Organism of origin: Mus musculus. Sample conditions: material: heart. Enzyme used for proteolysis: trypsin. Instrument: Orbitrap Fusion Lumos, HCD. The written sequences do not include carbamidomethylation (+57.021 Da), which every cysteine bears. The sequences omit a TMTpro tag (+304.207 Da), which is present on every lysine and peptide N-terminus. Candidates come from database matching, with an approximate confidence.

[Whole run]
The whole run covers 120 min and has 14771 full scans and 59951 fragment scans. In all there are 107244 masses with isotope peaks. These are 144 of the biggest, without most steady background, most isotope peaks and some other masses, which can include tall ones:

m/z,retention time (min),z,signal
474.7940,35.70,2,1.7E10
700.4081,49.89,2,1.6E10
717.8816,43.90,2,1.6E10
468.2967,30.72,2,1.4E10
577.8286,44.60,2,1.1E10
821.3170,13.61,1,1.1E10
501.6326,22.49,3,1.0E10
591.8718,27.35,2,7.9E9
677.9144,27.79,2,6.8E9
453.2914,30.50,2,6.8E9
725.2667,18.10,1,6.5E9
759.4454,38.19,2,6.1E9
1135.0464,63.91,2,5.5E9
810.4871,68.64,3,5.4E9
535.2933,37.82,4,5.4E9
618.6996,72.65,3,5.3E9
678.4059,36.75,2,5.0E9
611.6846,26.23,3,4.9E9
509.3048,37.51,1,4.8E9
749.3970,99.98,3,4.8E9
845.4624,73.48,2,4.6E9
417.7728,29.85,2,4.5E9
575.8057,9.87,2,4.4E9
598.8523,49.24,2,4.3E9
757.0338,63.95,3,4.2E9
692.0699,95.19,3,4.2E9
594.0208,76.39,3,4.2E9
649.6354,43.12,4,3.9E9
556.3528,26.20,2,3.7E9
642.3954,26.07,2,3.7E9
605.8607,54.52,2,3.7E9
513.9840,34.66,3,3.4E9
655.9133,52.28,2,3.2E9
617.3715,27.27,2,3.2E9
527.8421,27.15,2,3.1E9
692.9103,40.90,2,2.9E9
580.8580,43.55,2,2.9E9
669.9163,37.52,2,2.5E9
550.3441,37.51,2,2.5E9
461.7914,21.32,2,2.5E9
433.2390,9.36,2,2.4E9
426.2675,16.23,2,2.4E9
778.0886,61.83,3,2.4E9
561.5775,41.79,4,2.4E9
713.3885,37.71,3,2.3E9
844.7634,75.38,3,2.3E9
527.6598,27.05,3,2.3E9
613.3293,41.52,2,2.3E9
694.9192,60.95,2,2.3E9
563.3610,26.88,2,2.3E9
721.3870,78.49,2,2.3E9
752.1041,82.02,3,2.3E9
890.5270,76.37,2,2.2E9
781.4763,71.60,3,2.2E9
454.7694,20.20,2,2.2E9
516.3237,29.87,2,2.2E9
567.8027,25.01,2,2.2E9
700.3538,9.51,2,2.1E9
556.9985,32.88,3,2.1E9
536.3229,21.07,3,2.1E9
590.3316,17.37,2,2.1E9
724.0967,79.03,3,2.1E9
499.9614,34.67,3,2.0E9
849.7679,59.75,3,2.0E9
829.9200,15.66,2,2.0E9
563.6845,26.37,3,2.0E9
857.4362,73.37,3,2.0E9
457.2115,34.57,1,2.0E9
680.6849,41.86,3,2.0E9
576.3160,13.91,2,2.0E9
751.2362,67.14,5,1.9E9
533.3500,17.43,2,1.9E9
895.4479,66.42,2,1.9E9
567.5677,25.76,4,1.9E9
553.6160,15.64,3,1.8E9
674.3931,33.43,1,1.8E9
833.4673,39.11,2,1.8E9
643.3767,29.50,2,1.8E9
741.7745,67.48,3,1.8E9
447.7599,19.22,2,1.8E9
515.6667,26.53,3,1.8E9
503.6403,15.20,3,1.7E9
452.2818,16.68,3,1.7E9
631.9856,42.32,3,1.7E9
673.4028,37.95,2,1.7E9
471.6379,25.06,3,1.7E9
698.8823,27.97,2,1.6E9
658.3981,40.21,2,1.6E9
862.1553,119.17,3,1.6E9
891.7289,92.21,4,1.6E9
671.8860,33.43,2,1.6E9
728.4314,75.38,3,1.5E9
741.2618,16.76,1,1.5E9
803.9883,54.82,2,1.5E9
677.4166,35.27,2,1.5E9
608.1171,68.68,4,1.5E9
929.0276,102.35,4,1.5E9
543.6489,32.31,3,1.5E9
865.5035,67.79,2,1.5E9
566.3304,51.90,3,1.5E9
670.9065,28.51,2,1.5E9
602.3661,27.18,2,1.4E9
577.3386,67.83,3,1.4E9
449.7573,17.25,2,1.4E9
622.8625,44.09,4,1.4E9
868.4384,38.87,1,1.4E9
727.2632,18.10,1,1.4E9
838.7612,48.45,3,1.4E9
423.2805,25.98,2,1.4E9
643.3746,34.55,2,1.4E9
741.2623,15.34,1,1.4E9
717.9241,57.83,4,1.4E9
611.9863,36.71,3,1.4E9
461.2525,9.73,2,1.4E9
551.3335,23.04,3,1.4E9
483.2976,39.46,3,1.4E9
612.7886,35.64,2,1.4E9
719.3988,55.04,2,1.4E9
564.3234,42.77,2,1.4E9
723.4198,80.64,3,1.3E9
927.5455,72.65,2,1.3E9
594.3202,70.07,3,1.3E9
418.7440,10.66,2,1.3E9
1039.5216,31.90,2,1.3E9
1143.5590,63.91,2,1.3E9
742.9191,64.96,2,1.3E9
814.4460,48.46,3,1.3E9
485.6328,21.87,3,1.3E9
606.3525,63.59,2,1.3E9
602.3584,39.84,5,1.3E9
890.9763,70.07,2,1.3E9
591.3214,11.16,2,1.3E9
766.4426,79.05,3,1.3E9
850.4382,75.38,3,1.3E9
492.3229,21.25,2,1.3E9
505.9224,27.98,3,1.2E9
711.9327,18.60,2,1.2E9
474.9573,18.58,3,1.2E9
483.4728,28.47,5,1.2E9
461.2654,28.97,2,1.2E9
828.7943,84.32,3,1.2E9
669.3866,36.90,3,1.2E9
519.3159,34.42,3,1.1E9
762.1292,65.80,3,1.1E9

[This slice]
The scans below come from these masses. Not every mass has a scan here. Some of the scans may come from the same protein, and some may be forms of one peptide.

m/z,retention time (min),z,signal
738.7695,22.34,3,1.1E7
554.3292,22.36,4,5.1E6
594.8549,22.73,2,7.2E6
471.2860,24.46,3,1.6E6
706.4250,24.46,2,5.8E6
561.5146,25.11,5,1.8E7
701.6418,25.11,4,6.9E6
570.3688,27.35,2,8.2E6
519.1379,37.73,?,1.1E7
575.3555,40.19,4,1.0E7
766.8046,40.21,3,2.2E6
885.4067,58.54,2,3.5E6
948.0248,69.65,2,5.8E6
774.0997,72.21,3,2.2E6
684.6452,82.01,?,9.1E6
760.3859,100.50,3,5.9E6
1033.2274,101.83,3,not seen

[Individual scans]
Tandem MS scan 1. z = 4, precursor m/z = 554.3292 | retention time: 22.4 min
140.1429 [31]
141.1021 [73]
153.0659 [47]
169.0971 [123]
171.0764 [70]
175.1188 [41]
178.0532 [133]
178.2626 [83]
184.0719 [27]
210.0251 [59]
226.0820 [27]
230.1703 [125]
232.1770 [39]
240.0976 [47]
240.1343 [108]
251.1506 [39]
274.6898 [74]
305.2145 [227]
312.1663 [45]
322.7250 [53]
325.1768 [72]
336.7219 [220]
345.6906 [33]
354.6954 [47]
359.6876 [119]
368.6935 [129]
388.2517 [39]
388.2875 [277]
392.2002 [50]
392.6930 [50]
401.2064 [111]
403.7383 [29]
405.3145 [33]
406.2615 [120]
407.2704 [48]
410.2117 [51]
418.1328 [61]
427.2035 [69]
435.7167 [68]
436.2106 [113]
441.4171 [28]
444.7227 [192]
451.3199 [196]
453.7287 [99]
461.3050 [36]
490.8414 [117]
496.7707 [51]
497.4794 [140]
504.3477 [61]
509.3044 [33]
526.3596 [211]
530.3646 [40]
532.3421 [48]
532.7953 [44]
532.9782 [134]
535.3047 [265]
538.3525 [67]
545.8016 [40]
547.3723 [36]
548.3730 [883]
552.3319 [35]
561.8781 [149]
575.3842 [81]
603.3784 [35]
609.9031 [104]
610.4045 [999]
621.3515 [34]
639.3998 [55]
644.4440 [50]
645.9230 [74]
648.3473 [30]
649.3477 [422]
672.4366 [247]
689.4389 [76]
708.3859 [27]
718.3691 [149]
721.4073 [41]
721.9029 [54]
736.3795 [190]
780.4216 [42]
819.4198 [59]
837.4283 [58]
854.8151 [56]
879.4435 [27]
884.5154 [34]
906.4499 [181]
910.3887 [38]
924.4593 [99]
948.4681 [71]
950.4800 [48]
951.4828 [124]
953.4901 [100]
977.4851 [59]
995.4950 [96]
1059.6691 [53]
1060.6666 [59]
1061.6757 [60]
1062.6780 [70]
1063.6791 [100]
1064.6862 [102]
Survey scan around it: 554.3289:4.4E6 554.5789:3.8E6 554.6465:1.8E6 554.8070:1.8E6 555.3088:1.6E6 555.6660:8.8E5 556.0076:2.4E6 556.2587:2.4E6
Candidate peptides:
#1 TENSTSAPAAKPK (firm, 99%)
From: Histone H1.0 (H1-0, P10922)
Peaks accounted for: 141.1021 = internal AP-CO; 169.0971 = internal AP; 240.1343 = internal APA; 274.6898 = y2²⁺; 305.2145 = cleaved tag; 406.2615 = b1; 407.2704 = y6³⁺; 451.3199 = y1; 490.8414 = y3²⁺; 504.3477 = internal AK; 526.3596 = y4²⁺; 530.3646 = y2-H2O; 535.3047 = b2; 548.3730 = y2; 561.8781 = y5²⁺; 575.3842 = internal AAK; 610.4045 = y6²⁺; 621.3515 = a3; 645.9230 = y7²⁺; 649.3477 = b3; 672.4366 = internal PAAK; 689.4389 = y8²⁺; 708.3859 = a4; 718.3691 = b4-H2O; 736.3795 = b4; 819.4198 = b5-H2O; 837.4283 = b5; 906.4499 = b6-H2O; 924.4593 = b6; 977.4851 = b7-H2O; 995.4950 = b7

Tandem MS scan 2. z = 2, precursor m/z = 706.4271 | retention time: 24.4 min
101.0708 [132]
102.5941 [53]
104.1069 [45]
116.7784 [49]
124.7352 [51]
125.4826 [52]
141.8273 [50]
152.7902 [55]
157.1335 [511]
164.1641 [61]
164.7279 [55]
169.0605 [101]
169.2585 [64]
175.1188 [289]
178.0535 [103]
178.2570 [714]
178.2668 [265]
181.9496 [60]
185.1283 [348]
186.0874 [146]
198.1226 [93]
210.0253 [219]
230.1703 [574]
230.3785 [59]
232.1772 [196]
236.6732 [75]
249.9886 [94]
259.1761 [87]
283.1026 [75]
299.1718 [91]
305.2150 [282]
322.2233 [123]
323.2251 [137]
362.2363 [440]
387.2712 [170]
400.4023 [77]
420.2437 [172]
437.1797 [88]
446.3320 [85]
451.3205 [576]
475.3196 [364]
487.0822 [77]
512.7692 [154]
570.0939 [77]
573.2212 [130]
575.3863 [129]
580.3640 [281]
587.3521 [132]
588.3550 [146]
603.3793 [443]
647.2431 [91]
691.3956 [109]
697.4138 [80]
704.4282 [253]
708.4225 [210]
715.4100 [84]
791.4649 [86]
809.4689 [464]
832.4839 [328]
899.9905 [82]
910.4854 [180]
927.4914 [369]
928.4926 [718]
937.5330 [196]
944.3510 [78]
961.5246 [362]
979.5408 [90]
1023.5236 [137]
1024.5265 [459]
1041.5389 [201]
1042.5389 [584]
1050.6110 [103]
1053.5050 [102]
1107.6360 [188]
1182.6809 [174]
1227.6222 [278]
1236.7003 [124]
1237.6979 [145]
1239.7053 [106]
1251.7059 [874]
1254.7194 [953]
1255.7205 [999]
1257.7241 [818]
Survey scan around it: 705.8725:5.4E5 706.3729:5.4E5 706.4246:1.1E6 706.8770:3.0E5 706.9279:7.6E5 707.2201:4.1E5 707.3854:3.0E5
Candidate peptides:
#1 GLQTQEK (firm, 99%)
From: LYR motif-containing protein 1 (Lyrm1, Q9CQB7)
Peaks accounted for: 101.0708 = Q immonium; 305.2150 = cleaved tag; 362.2363 = b1; 451.3205 = y1; 475.3196 = b2; 575.3863 = a3; 580.3640 = y2; 603.3793 = b3; 691.3956 = y3-NH3; 697.4138 = prec-H2O²⁺; 704.4282 = b4; 708.4225 = y3; 791.4649 = y4-H2O; 809.4689 = y4; 832.4839 = b5; 937.5330 = y5; 961.5246 = b6; 1050.6110 = y6

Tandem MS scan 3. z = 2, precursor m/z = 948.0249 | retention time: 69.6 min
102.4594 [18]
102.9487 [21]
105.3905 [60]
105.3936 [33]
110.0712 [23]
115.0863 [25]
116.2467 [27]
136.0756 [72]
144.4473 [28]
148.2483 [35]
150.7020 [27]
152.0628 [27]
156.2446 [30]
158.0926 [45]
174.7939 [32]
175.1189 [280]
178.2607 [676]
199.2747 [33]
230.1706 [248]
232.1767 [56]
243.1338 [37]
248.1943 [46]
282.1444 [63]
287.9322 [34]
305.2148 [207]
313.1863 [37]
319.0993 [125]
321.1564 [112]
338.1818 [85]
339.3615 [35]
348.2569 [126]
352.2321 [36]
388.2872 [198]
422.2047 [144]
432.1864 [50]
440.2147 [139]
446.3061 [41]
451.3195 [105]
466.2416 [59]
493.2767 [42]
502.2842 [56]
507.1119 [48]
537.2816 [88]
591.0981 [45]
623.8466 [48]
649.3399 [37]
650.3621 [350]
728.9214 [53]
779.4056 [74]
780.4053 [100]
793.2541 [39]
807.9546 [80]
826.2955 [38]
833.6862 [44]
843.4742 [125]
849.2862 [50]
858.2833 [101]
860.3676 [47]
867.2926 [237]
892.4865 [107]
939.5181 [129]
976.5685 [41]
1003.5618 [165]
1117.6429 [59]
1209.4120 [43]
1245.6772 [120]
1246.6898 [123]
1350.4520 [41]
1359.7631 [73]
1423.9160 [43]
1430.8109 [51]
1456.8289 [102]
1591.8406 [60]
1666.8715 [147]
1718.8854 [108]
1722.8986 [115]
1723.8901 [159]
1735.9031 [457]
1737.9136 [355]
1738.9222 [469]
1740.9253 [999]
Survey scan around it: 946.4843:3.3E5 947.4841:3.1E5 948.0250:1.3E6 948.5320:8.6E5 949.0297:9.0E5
Candidate peptides:
#1 NQTLQNEILGHAPR (tentative, 45%)
#2 RGVSAHGLSHEERR (speculative, 15%)
From: Spectrin beta chain, erythrocytic (Sptb, P15508), if the peptide is right
Fragments explained for the leading candidate: 110.0712 = H immonium; 158.0926 = y1-NH3; 175.1189 = y1; 305.2148 = cleaved tag; 537.2816 = y5; 650.3621 = y6; 892.4865 = y8; 939.5181 = prec-NH3²⁺; 1003.5618 = b6; 1245.6772 = b8; 1246.6898 = b8+i

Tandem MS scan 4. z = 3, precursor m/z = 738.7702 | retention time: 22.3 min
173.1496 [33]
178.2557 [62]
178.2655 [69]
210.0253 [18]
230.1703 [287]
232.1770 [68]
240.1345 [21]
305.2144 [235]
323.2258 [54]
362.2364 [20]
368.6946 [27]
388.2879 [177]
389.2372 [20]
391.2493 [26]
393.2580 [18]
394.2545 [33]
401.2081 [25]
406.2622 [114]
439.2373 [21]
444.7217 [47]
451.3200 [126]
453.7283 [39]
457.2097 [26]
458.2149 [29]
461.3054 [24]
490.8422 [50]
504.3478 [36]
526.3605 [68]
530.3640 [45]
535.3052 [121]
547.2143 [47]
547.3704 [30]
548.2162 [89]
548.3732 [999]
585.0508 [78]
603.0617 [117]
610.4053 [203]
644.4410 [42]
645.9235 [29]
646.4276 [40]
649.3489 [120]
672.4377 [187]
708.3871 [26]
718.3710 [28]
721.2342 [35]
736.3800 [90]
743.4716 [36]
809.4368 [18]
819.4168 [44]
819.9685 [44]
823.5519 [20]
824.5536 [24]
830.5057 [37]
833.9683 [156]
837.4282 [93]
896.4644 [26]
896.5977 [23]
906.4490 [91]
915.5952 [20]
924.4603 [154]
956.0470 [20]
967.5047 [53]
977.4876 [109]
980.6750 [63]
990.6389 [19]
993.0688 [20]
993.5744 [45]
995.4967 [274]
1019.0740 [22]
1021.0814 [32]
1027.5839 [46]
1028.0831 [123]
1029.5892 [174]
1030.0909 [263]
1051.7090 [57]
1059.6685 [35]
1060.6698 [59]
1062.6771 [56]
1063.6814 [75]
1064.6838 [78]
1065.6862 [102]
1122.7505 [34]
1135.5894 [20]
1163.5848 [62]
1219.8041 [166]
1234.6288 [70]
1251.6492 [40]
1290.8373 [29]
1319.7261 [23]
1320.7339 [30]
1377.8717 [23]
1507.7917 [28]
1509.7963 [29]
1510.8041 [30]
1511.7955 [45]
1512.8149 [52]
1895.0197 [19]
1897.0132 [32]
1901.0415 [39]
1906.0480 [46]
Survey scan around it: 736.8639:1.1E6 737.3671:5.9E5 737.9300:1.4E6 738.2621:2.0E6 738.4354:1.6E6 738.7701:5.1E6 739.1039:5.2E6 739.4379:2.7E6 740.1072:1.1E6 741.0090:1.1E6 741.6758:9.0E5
The same neutral mass as scan 1, at another charge and at about the same time. Recurring here: scan 1's b6, b7, y1, y2, y3²⁺, y4²⁺, y6²⁺ and y7²⁺.
Candidate peptides:
#1 TENSTSAPAAKPK (firm, 99%)
From: Histone H1.0 (H1-0, P10922)
Peaks accounted for: 240.1345 = internal APA; 305.2144 = cleaved tag; 406.2622 = b1; 451.3200 = y1; 490.8422 = y3²⁺; 504.3478 = internal AK; 526.3605 = y4²⁺; 530.3640 = y2-H2O; 535.3052 = b2; 548.3732 = y2; 610.4053 = y6²⁺; 645.9235 = y7²⁺; 646.4276 = y7²⁺+i; 649.3489 = b3; 672.4377 = internal PAAK; 708.3871 = a4; 718.3710 = b4-H2O; 736.3800 = b4; 809.4368 = a5; 819.4168 = b5-H2O; 833.9683 = b11²⁺; 837.4282 = b5; 896.4644 = a6; 906.4490 = b6-H2O; 924.4603 = b6; 967.5047 = a7; 977.4876 = b7-H2O; 980.6750 = y3; 995.4967 = b7; 1051.7090 = y4; 1122.7505 = y5; 1135.5894 = a9; 1163.5848 = b9; 1219.8041 = y6; 1234.6288 = b10; 1290.8373 = y7; 1377.8717 = y8

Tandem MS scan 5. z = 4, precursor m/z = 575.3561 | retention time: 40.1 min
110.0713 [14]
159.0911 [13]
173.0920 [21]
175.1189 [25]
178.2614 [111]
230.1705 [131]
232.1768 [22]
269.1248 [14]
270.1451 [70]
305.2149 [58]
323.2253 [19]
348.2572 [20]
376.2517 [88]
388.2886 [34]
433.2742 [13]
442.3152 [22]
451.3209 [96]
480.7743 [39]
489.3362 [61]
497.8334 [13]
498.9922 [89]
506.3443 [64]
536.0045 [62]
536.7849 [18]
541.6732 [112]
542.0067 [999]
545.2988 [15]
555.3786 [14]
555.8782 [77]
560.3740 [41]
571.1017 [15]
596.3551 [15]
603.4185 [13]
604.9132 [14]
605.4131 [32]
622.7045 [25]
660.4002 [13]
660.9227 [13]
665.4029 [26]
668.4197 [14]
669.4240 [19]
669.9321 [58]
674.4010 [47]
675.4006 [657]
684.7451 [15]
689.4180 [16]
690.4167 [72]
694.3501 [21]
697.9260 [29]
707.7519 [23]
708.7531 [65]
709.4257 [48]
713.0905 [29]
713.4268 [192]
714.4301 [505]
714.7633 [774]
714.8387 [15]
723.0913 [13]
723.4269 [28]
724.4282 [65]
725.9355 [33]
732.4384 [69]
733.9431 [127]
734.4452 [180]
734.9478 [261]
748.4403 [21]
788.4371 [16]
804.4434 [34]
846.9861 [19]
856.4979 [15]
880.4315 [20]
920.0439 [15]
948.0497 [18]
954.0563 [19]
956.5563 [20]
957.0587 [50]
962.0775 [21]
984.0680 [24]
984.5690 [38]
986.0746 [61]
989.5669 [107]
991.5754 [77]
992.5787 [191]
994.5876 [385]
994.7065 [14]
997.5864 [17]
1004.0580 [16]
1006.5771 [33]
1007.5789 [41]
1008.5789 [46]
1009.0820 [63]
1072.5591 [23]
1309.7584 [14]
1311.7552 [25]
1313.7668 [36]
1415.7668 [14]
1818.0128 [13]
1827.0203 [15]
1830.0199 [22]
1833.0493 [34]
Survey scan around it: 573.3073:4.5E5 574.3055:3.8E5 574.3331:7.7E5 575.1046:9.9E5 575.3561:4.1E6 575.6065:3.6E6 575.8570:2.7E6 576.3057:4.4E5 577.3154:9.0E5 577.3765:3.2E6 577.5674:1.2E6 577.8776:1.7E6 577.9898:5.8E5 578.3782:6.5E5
Candidate peptides:
#1 ALADEREVVQKK (firm, 99%)
From: Spectrin beta chain, erythrocytic (Sptb, P15508)
Peaks accounted for: 305.2149 = cleaved tag; 348.2572 = a1; 376.2517 = b1; 442.3152 = y2²⁺; 451.3209 = y1; 480.7743 = b6²⁺; 489.3362 = b2; 497.8334 = y3-NH3²⁺; 498.9922 = y7³⁺; 506.3443 = y3²⁺; 536.7849 = b7-NH3²⁺; 542.0067 = y8³⁺; 545.2988 = b7²⁺; 555.8782 = y4²⁺; 560.3740 = b3; 571.1017 = prec-NH3⁴⁺; 605.4131 = y5²⁺; 660.9227 = y6-H2O²⁺; 669.9321 = y6²⁺; 675.4006 = b4; 804.4434 = b5; 962.0775 = y11²⁺; 1072.5591 = b7-NH3

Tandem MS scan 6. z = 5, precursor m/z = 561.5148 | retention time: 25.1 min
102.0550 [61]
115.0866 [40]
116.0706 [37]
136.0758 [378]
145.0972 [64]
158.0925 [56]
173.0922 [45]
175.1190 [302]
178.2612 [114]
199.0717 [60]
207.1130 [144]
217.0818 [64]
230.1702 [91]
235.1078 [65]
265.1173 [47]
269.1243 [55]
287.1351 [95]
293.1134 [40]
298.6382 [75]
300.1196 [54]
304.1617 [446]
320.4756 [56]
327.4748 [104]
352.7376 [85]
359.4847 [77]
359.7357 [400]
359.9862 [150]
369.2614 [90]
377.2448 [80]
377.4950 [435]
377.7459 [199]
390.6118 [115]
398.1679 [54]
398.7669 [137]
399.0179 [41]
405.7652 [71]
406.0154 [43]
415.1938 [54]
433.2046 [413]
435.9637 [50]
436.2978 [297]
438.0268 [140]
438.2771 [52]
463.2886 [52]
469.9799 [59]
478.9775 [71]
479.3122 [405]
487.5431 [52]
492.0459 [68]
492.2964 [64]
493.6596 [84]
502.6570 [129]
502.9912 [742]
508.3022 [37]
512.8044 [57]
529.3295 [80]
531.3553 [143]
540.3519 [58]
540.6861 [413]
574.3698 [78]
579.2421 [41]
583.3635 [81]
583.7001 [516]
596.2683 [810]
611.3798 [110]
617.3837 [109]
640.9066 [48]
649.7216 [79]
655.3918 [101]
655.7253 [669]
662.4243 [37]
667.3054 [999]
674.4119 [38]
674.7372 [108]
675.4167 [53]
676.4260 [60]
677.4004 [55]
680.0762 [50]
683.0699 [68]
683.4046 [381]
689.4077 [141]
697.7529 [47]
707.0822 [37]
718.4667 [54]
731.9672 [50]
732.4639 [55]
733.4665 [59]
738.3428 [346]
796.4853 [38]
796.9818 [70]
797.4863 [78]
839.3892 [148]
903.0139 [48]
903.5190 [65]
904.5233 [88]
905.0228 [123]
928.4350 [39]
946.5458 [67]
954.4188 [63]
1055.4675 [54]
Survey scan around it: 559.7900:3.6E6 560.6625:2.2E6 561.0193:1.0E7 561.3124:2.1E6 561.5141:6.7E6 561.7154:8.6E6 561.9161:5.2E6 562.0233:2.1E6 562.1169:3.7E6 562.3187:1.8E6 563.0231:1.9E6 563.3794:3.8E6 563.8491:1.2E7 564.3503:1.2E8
Candidate peptides:
#1 KKHEAIETDTAAYEER (firm, 99%)
From: Spectrin beta chain, erythrocytic (Sptb, P15508)
Peaks accounted for: 102.0550 = E immonium; 136.0758 = Y immonium; 145.0972 = internal TA-CO; 158.0925 = y1-NH3; 173.0922 = internal TA; 175.1190 = y1; 199.0717 = internal TD-H2O; 207.1130 = internal AY-CO; 217.0818 = internal TD; 235.1078 = internal AY; 265.1173 = internal YE-CO; 287.1351 = y2-NH3; 293.1134 = internal YE; 298.6382 = y4²⁺; 304.1617 = y2; 369.2614 = b1²⁺; 390.6118 = b2³⁺; 415.1938 = y3-H2O; 433.2046 = y3; 436.2978 = b3³⁺; 479.3122 = b4³⁺; 502.9912 = b5³⁺; 540.6861 = b6³⁺; 579.2421 = y4-NH3; 583.7001 = b7³⁺; 596.2683 = y4; 617.3837 = b8³⁺; 655.7253 = b9³⁺; 667.3054 = y5; 689.4077 = b10³⁺; 718.4667 = b4²⁺; 738.3428 = y6; 839.3892 = y7; 954.4188 = y8; 1055.4675 = y9

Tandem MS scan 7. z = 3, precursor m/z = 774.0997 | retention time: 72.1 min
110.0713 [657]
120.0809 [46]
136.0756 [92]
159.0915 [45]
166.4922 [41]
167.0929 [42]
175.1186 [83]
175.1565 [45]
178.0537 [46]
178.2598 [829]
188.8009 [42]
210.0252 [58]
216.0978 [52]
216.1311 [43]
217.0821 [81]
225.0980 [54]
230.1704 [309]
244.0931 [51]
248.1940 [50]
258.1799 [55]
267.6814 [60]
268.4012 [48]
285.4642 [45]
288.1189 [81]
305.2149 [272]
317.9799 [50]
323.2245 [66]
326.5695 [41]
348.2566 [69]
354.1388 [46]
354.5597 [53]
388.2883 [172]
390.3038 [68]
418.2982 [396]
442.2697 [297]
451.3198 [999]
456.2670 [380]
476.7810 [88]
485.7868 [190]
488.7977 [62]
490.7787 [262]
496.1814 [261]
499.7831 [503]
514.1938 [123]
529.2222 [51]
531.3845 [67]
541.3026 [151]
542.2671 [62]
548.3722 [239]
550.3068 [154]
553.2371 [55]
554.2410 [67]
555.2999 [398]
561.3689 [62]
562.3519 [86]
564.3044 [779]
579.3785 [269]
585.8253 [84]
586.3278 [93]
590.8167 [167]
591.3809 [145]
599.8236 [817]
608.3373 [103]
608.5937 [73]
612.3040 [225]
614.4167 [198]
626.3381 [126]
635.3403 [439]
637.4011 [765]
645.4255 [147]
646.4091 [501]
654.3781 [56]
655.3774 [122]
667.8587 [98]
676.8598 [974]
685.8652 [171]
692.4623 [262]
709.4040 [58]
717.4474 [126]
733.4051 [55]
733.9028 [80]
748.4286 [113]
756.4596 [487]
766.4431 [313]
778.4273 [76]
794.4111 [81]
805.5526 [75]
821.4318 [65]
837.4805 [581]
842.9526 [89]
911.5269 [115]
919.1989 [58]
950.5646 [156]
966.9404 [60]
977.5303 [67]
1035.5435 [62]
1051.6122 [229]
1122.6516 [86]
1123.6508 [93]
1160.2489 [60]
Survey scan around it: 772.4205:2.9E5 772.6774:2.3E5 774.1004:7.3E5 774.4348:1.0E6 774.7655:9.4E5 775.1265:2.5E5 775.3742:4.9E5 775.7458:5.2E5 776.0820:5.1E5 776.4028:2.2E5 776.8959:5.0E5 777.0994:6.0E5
Candidate peptides:
#1 LIDAGHSEAATIAEWK (firm, 99%)
From: Spectrin beta chain, erythrocytic (Sptb, P15508)
Peaks accounted for: 110.0713 = H immonium; 159.0915 = W immonium; 217.0821 = internal SE; 225.0980 = internal HS; 244.0931 = internal DAG; 288.1189 = internal SEA; 305.2149 = cleaved tag; 354.1388 = internal HSE; 390.3038 = a1; 418.2982 = b1; 451.3198 = y1; 456.2670 = b6²⁺; 490.7787 = b7-H2O²⁺; 499.7831 = b7²⁺; 531.3845 = b2; 555.2999 = b8-H2O²⁺; 564.3044 = b8²⁺; 590.8167 = b9-H2O²⁺; 599.8236 = b9²⁺; 626.3381 = b10-H2O²⁺; 635.3403 = b10²⁺; 637.4011 = y2; 646.4091 = b3; 676.8598 = b11-H2O²⁺; 685.8652 = b11²⁺; 717.4474 = b4; 733.4051 = b12-H2O²⁺; 733.9028 = b12-H2O²⁺+i; 748.4286 = y3-H2O; 756.4596 = b5-H2O; 766.4431 = y3; 837.4805 = y4; 911.5269 = b6; 950.5646 = y5; 1051.6122 = y6; 1122.6516 = y7; 1123.6508 = y7+i

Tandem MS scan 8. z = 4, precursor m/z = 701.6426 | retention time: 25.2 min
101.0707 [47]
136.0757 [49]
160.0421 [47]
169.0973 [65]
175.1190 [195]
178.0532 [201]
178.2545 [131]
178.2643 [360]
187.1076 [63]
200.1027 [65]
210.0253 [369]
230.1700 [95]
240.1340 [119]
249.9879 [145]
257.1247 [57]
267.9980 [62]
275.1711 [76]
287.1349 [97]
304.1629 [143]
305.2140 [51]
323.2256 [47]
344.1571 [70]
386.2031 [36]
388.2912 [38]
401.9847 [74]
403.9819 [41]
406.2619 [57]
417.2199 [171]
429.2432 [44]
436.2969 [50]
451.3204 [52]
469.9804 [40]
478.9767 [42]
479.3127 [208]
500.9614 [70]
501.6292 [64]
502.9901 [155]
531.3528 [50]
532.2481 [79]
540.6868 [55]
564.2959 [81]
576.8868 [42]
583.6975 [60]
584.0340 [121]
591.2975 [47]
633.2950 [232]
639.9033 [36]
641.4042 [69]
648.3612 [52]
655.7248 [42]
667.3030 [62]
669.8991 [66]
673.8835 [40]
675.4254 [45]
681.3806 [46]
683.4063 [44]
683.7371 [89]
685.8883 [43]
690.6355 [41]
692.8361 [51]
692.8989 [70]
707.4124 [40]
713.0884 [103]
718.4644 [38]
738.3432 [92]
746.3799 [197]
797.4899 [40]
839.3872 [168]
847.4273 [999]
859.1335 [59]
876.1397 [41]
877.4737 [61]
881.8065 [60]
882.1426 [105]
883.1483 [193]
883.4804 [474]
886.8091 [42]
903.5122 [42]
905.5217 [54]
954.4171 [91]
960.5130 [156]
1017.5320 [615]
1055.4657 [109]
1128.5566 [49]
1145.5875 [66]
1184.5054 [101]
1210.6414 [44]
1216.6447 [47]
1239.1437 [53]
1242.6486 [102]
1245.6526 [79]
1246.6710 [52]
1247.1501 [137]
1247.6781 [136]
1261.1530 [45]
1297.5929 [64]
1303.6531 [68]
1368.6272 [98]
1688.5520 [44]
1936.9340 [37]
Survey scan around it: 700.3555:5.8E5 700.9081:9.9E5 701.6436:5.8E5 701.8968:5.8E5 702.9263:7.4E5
The same neutral mass as scan 6, in a different charge state and at about the same time. Shared peaks include scan 6's b9³⁺, y1, y2, y5, y6, y7, y8 and y9.
Candidate peptides:
#1 KKHEAIETDTAAYEER (firm, 99%)
From: Spectrin beta chain, erythrocytic (Sptb, P15508)
Peaks accounted for: 136.0757 = Y immonium; 175.1190 = y1; 287.1349 = y2-NH3; 304.1629 = y2; 305.2140 = cleaved tag; 436.2969 = b3³⁺; 479.3127 = b4³⁺; 502.9901 = b5³⁺; 540.6868 = b6³⁺; 583.6975 = b7³⁺; 584.0340 = b7³⁺+i; 655.7248 = b9³⁺; 667.3030 = y5; 713.0884 = b11³⁺; 718.4644 = b4²⁺; 738.3432 = y6; 839.3872 = y7; 954.4171 = y8; 1055.4657 = y9; 1184.5054 = y10; 1297.5929 = y11; 1368.6272 = y12

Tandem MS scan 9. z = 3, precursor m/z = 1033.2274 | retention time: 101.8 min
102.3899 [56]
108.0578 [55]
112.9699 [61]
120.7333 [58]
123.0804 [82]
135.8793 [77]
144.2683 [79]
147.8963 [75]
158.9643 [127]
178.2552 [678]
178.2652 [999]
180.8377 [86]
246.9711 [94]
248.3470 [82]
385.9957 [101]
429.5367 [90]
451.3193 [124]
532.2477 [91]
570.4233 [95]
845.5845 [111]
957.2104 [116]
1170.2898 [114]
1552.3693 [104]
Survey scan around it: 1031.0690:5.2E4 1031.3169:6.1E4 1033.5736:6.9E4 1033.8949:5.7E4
Candidate peptides: unidentified

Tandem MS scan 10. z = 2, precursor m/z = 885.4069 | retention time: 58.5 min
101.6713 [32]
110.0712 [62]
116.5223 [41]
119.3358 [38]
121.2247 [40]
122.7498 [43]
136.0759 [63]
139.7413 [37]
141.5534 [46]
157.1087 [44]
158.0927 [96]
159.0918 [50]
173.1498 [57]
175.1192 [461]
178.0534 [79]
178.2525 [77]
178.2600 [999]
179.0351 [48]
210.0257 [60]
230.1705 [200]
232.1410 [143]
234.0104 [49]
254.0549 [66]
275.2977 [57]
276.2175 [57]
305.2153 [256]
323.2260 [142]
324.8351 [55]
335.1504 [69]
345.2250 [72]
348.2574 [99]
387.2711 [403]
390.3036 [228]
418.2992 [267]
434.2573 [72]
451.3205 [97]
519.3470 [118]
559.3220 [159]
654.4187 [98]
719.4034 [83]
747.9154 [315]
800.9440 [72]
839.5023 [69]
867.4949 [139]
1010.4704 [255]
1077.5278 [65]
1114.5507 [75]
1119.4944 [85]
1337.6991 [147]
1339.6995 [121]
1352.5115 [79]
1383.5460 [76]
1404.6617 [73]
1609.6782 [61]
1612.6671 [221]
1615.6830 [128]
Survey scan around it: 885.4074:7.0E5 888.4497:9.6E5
Candidate peptides: no confident match

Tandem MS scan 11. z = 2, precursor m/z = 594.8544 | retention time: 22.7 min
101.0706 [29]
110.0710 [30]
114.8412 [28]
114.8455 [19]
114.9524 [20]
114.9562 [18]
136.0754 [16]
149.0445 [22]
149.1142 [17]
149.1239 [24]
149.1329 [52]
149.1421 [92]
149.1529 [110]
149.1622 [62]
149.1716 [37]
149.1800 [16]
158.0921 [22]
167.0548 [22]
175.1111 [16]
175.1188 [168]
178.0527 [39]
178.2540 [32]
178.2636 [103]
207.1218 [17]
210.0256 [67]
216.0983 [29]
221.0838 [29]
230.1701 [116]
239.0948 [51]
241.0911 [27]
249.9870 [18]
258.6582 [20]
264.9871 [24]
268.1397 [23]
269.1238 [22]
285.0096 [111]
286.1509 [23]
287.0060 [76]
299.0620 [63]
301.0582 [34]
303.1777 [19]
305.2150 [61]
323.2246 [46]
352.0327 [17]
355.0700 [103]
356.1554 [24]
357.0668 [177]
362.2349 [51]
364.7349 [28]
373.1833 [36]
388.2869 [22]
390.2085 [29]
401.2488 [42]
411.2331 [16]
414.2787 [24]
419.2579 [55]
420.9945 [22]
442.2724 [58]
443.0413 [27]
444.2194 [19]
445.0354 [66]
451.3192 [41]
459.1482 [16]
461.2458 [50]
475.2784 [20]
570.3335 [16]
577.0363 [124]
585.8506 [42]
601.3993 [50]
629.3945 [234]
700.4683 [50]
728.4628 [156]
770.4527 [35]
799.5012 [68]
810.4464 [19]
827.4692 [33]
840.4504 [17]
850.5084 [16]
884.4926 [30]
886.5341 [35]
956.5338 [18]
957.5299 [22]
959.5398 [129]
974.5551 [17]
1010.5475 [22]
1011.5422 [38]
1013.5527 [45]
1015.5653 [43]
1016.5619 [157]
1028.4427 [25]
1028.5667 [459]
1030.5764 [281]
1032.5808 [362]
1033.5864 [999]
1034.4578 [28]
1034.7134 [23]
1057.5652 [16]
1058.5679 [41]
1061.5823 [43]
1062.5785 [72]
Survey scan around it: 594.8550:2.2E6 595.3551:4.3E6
Candidate peptides:
#1 GGPLVASQR (firm, 99%)
From: Ubiquinone biosynthesis monooxygenase COQ6, mitochondrial (Coq6, Q8R1S0)
Peaks accounted for: 101.0706 = Q immonium; 158.0921 = y1-NH3; 175.1188 = y1; 286.1509 = y2-NH3; 303.1777 = y2; 305.2150 = cleaved tag; 362.2349 = b1; 373.1833 = y3-NH3; 390.2085 = y3; 401.2488 = b2-H2O; 419.2579 = b2; 444.2194 = y4-NH3; 461.2458 = y4; 585.8506 = prec-H2O²⁺; 601.3993 = a4; 629.3945 = b4; 700.4683 = a5; 728.4628 = b5; 770.4527 = y7; 799.5012 = b6; 810.4464 = y8-NH3; 827.4692 = y8; 886.5341 = b7

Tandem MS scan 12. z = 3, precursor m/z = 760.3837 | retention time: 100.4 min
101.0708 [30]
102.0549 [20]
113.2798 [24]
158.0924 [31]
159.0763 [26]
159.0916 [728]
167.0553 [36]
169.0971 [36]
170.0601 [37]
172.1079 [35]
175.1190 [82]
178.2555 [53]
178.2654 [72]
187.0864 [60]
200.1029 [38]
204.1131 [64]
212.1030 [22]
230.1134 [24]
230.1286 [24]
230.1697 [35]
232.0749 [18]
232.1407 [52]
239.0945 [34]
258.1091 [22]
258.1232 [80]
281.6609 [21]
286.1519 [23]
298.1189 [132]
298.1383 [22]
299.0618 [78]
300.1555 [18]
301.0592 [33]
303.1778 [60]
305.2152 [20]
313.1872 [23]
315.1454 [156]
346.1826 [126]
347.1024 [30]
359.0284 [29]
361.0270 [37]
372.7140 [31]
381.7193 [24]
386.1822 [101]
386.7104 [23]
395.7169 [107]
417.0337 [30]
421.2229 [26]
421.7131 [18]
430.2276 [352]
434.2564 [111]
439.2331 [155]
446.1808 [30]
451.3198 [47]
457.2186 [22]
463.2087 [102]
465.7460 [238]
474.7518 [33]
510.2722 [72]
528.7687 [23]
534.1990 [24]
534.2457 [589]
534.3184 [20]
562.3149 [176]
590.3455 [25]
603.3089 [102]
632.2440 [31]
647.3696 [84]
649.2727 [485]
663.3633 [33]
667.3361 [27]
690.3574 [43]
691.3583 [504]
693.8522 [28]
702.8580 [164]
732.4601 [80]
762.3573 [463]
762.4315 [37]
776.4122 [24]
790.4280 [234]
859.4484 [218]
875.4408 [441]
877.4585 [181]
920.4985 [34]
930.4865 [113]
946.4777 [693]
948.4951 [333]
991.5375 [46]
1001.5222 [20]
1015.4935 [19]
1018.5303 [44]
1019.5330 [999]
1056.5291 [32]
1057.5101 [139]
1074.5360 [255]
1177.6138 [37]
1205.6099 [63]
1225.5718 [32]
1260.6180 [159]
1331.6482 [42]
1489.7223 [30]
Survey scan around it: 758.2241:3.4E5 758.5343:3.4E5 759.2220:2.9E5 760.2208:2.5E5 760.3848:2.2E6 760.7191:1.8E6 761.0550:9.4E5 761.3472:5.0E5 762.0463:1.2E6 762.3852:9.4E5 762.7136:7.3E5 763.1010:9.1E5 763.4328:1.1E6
Candidate peptides:
#1 EQEVSAAWQALLDACAGR (firm, 99%)
From: Spectrin beta chain, erythrocytic (Sptb, P15508)
Peaks accounted for: 101.0708 = Q immonium; 102.0549 = E immonium; 158.0924 = y1-NH3; 159.0763 = internal SA; 159.0916 = W immonium; 172.1079 = internal QA-CO; 175.1190 = y1; 200.1029 = internal QA; 212.1030 = internal SAA-H2O; 230.1134 = internal SAA; 230.1286 = internal AW-CO; 232.0749 = internal AC; 232.1407 = y2; 258.1091 = internal QE; 258.1232 = internal AW; 286.1519 = y3-NH3; 300.1555 = internal LDA; 303.1778 = y3; 305.2152 = cleaved tag; 313.1872 = internal QAL; 315.1454 = internal WQ; 347.1024 = internal DAC; 386.1822 = internal AWQ; 434.2564 = b1; 446.1808 = y4-NH3; 457.2186 = internal AAWQ; 463.2087 = y4; 528.7687 = y10-H2O²⁺; 534.2457 = y5; 534.3184 = a2; 562.3149 = b2; 632.2440 = y6-NH3; 649.2727 = y6; 663.3633 = a3; 691.3583 = b3; 762.3573 = y7; 762.4315 = a4; 790.4280 = b4; 859.4484 = b5-H2O; 875.4408 = y8; 877.4585 = b5; 920.4985 = a6; 930.4865 = b6-H2O; 946.4777 = y9; 948.4951 = b6; 991.5375 = a7; 1001.5222 = b7-H2O; 1019.5330 = b7; 1056.5291 = y10-H2O; 1057.5101 = y10-NH3; 1074.5360 = y10; 1177.6138 = a8; 1205.6099 = b8; 1260.6180 = y11; 1331.6482 = y12; 1489.7223 = y14

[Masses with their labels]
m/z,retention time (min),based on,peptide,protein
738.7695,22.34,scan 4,TENSTSAPAAKPK,H1-0
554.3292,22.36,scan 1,TENSTSAPAAKPK,H1-0
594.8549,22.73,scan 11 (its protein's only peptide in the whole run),GGPLVASQR,Coq6 (rests on one peptide)
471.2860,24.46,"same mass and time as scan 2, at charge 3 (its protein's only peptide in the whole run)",GLQTQEK,Lyrm1 (rests on one peptide)
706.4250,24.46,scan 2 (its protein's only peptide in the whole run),GLQTQEK,Lyrm1 (rests on one peptide)
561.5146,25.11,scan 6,KKHEAIETDTAAYEER,Sptb
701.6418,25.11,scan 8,KKHEAIETDTAAYEER,Sptb
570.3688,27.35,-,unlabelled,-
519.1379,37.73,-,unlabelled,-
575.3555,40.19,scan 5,ALADEREVVQKK,Sptb
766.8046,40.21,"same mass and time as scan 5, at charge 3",ALADEREVVQKK,Sptb
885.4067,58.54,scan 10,unlabelled,-
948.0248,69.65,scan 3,NQTLQNEILGHAPR (only a guess),"Sptb, if the peptide is right"
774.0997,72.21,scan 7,LIDAGHSEAATIAEWK,Sptb
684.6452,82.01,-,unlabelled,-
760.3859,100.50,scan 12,EQEVSAAWQALLDACAGR,Sptb
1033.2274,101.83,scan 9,unlabelled,-

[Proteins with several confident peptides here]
- Scans 5, 6, 7, 8 and 12: 4 peptides of Spectrin beta chain, erythrocytic (Sptb, P15508). These scans cover residues 47-58, 454-469, 1748-1763 and 1869-1886 of its 2128 residues. Scan 3 may belong here too.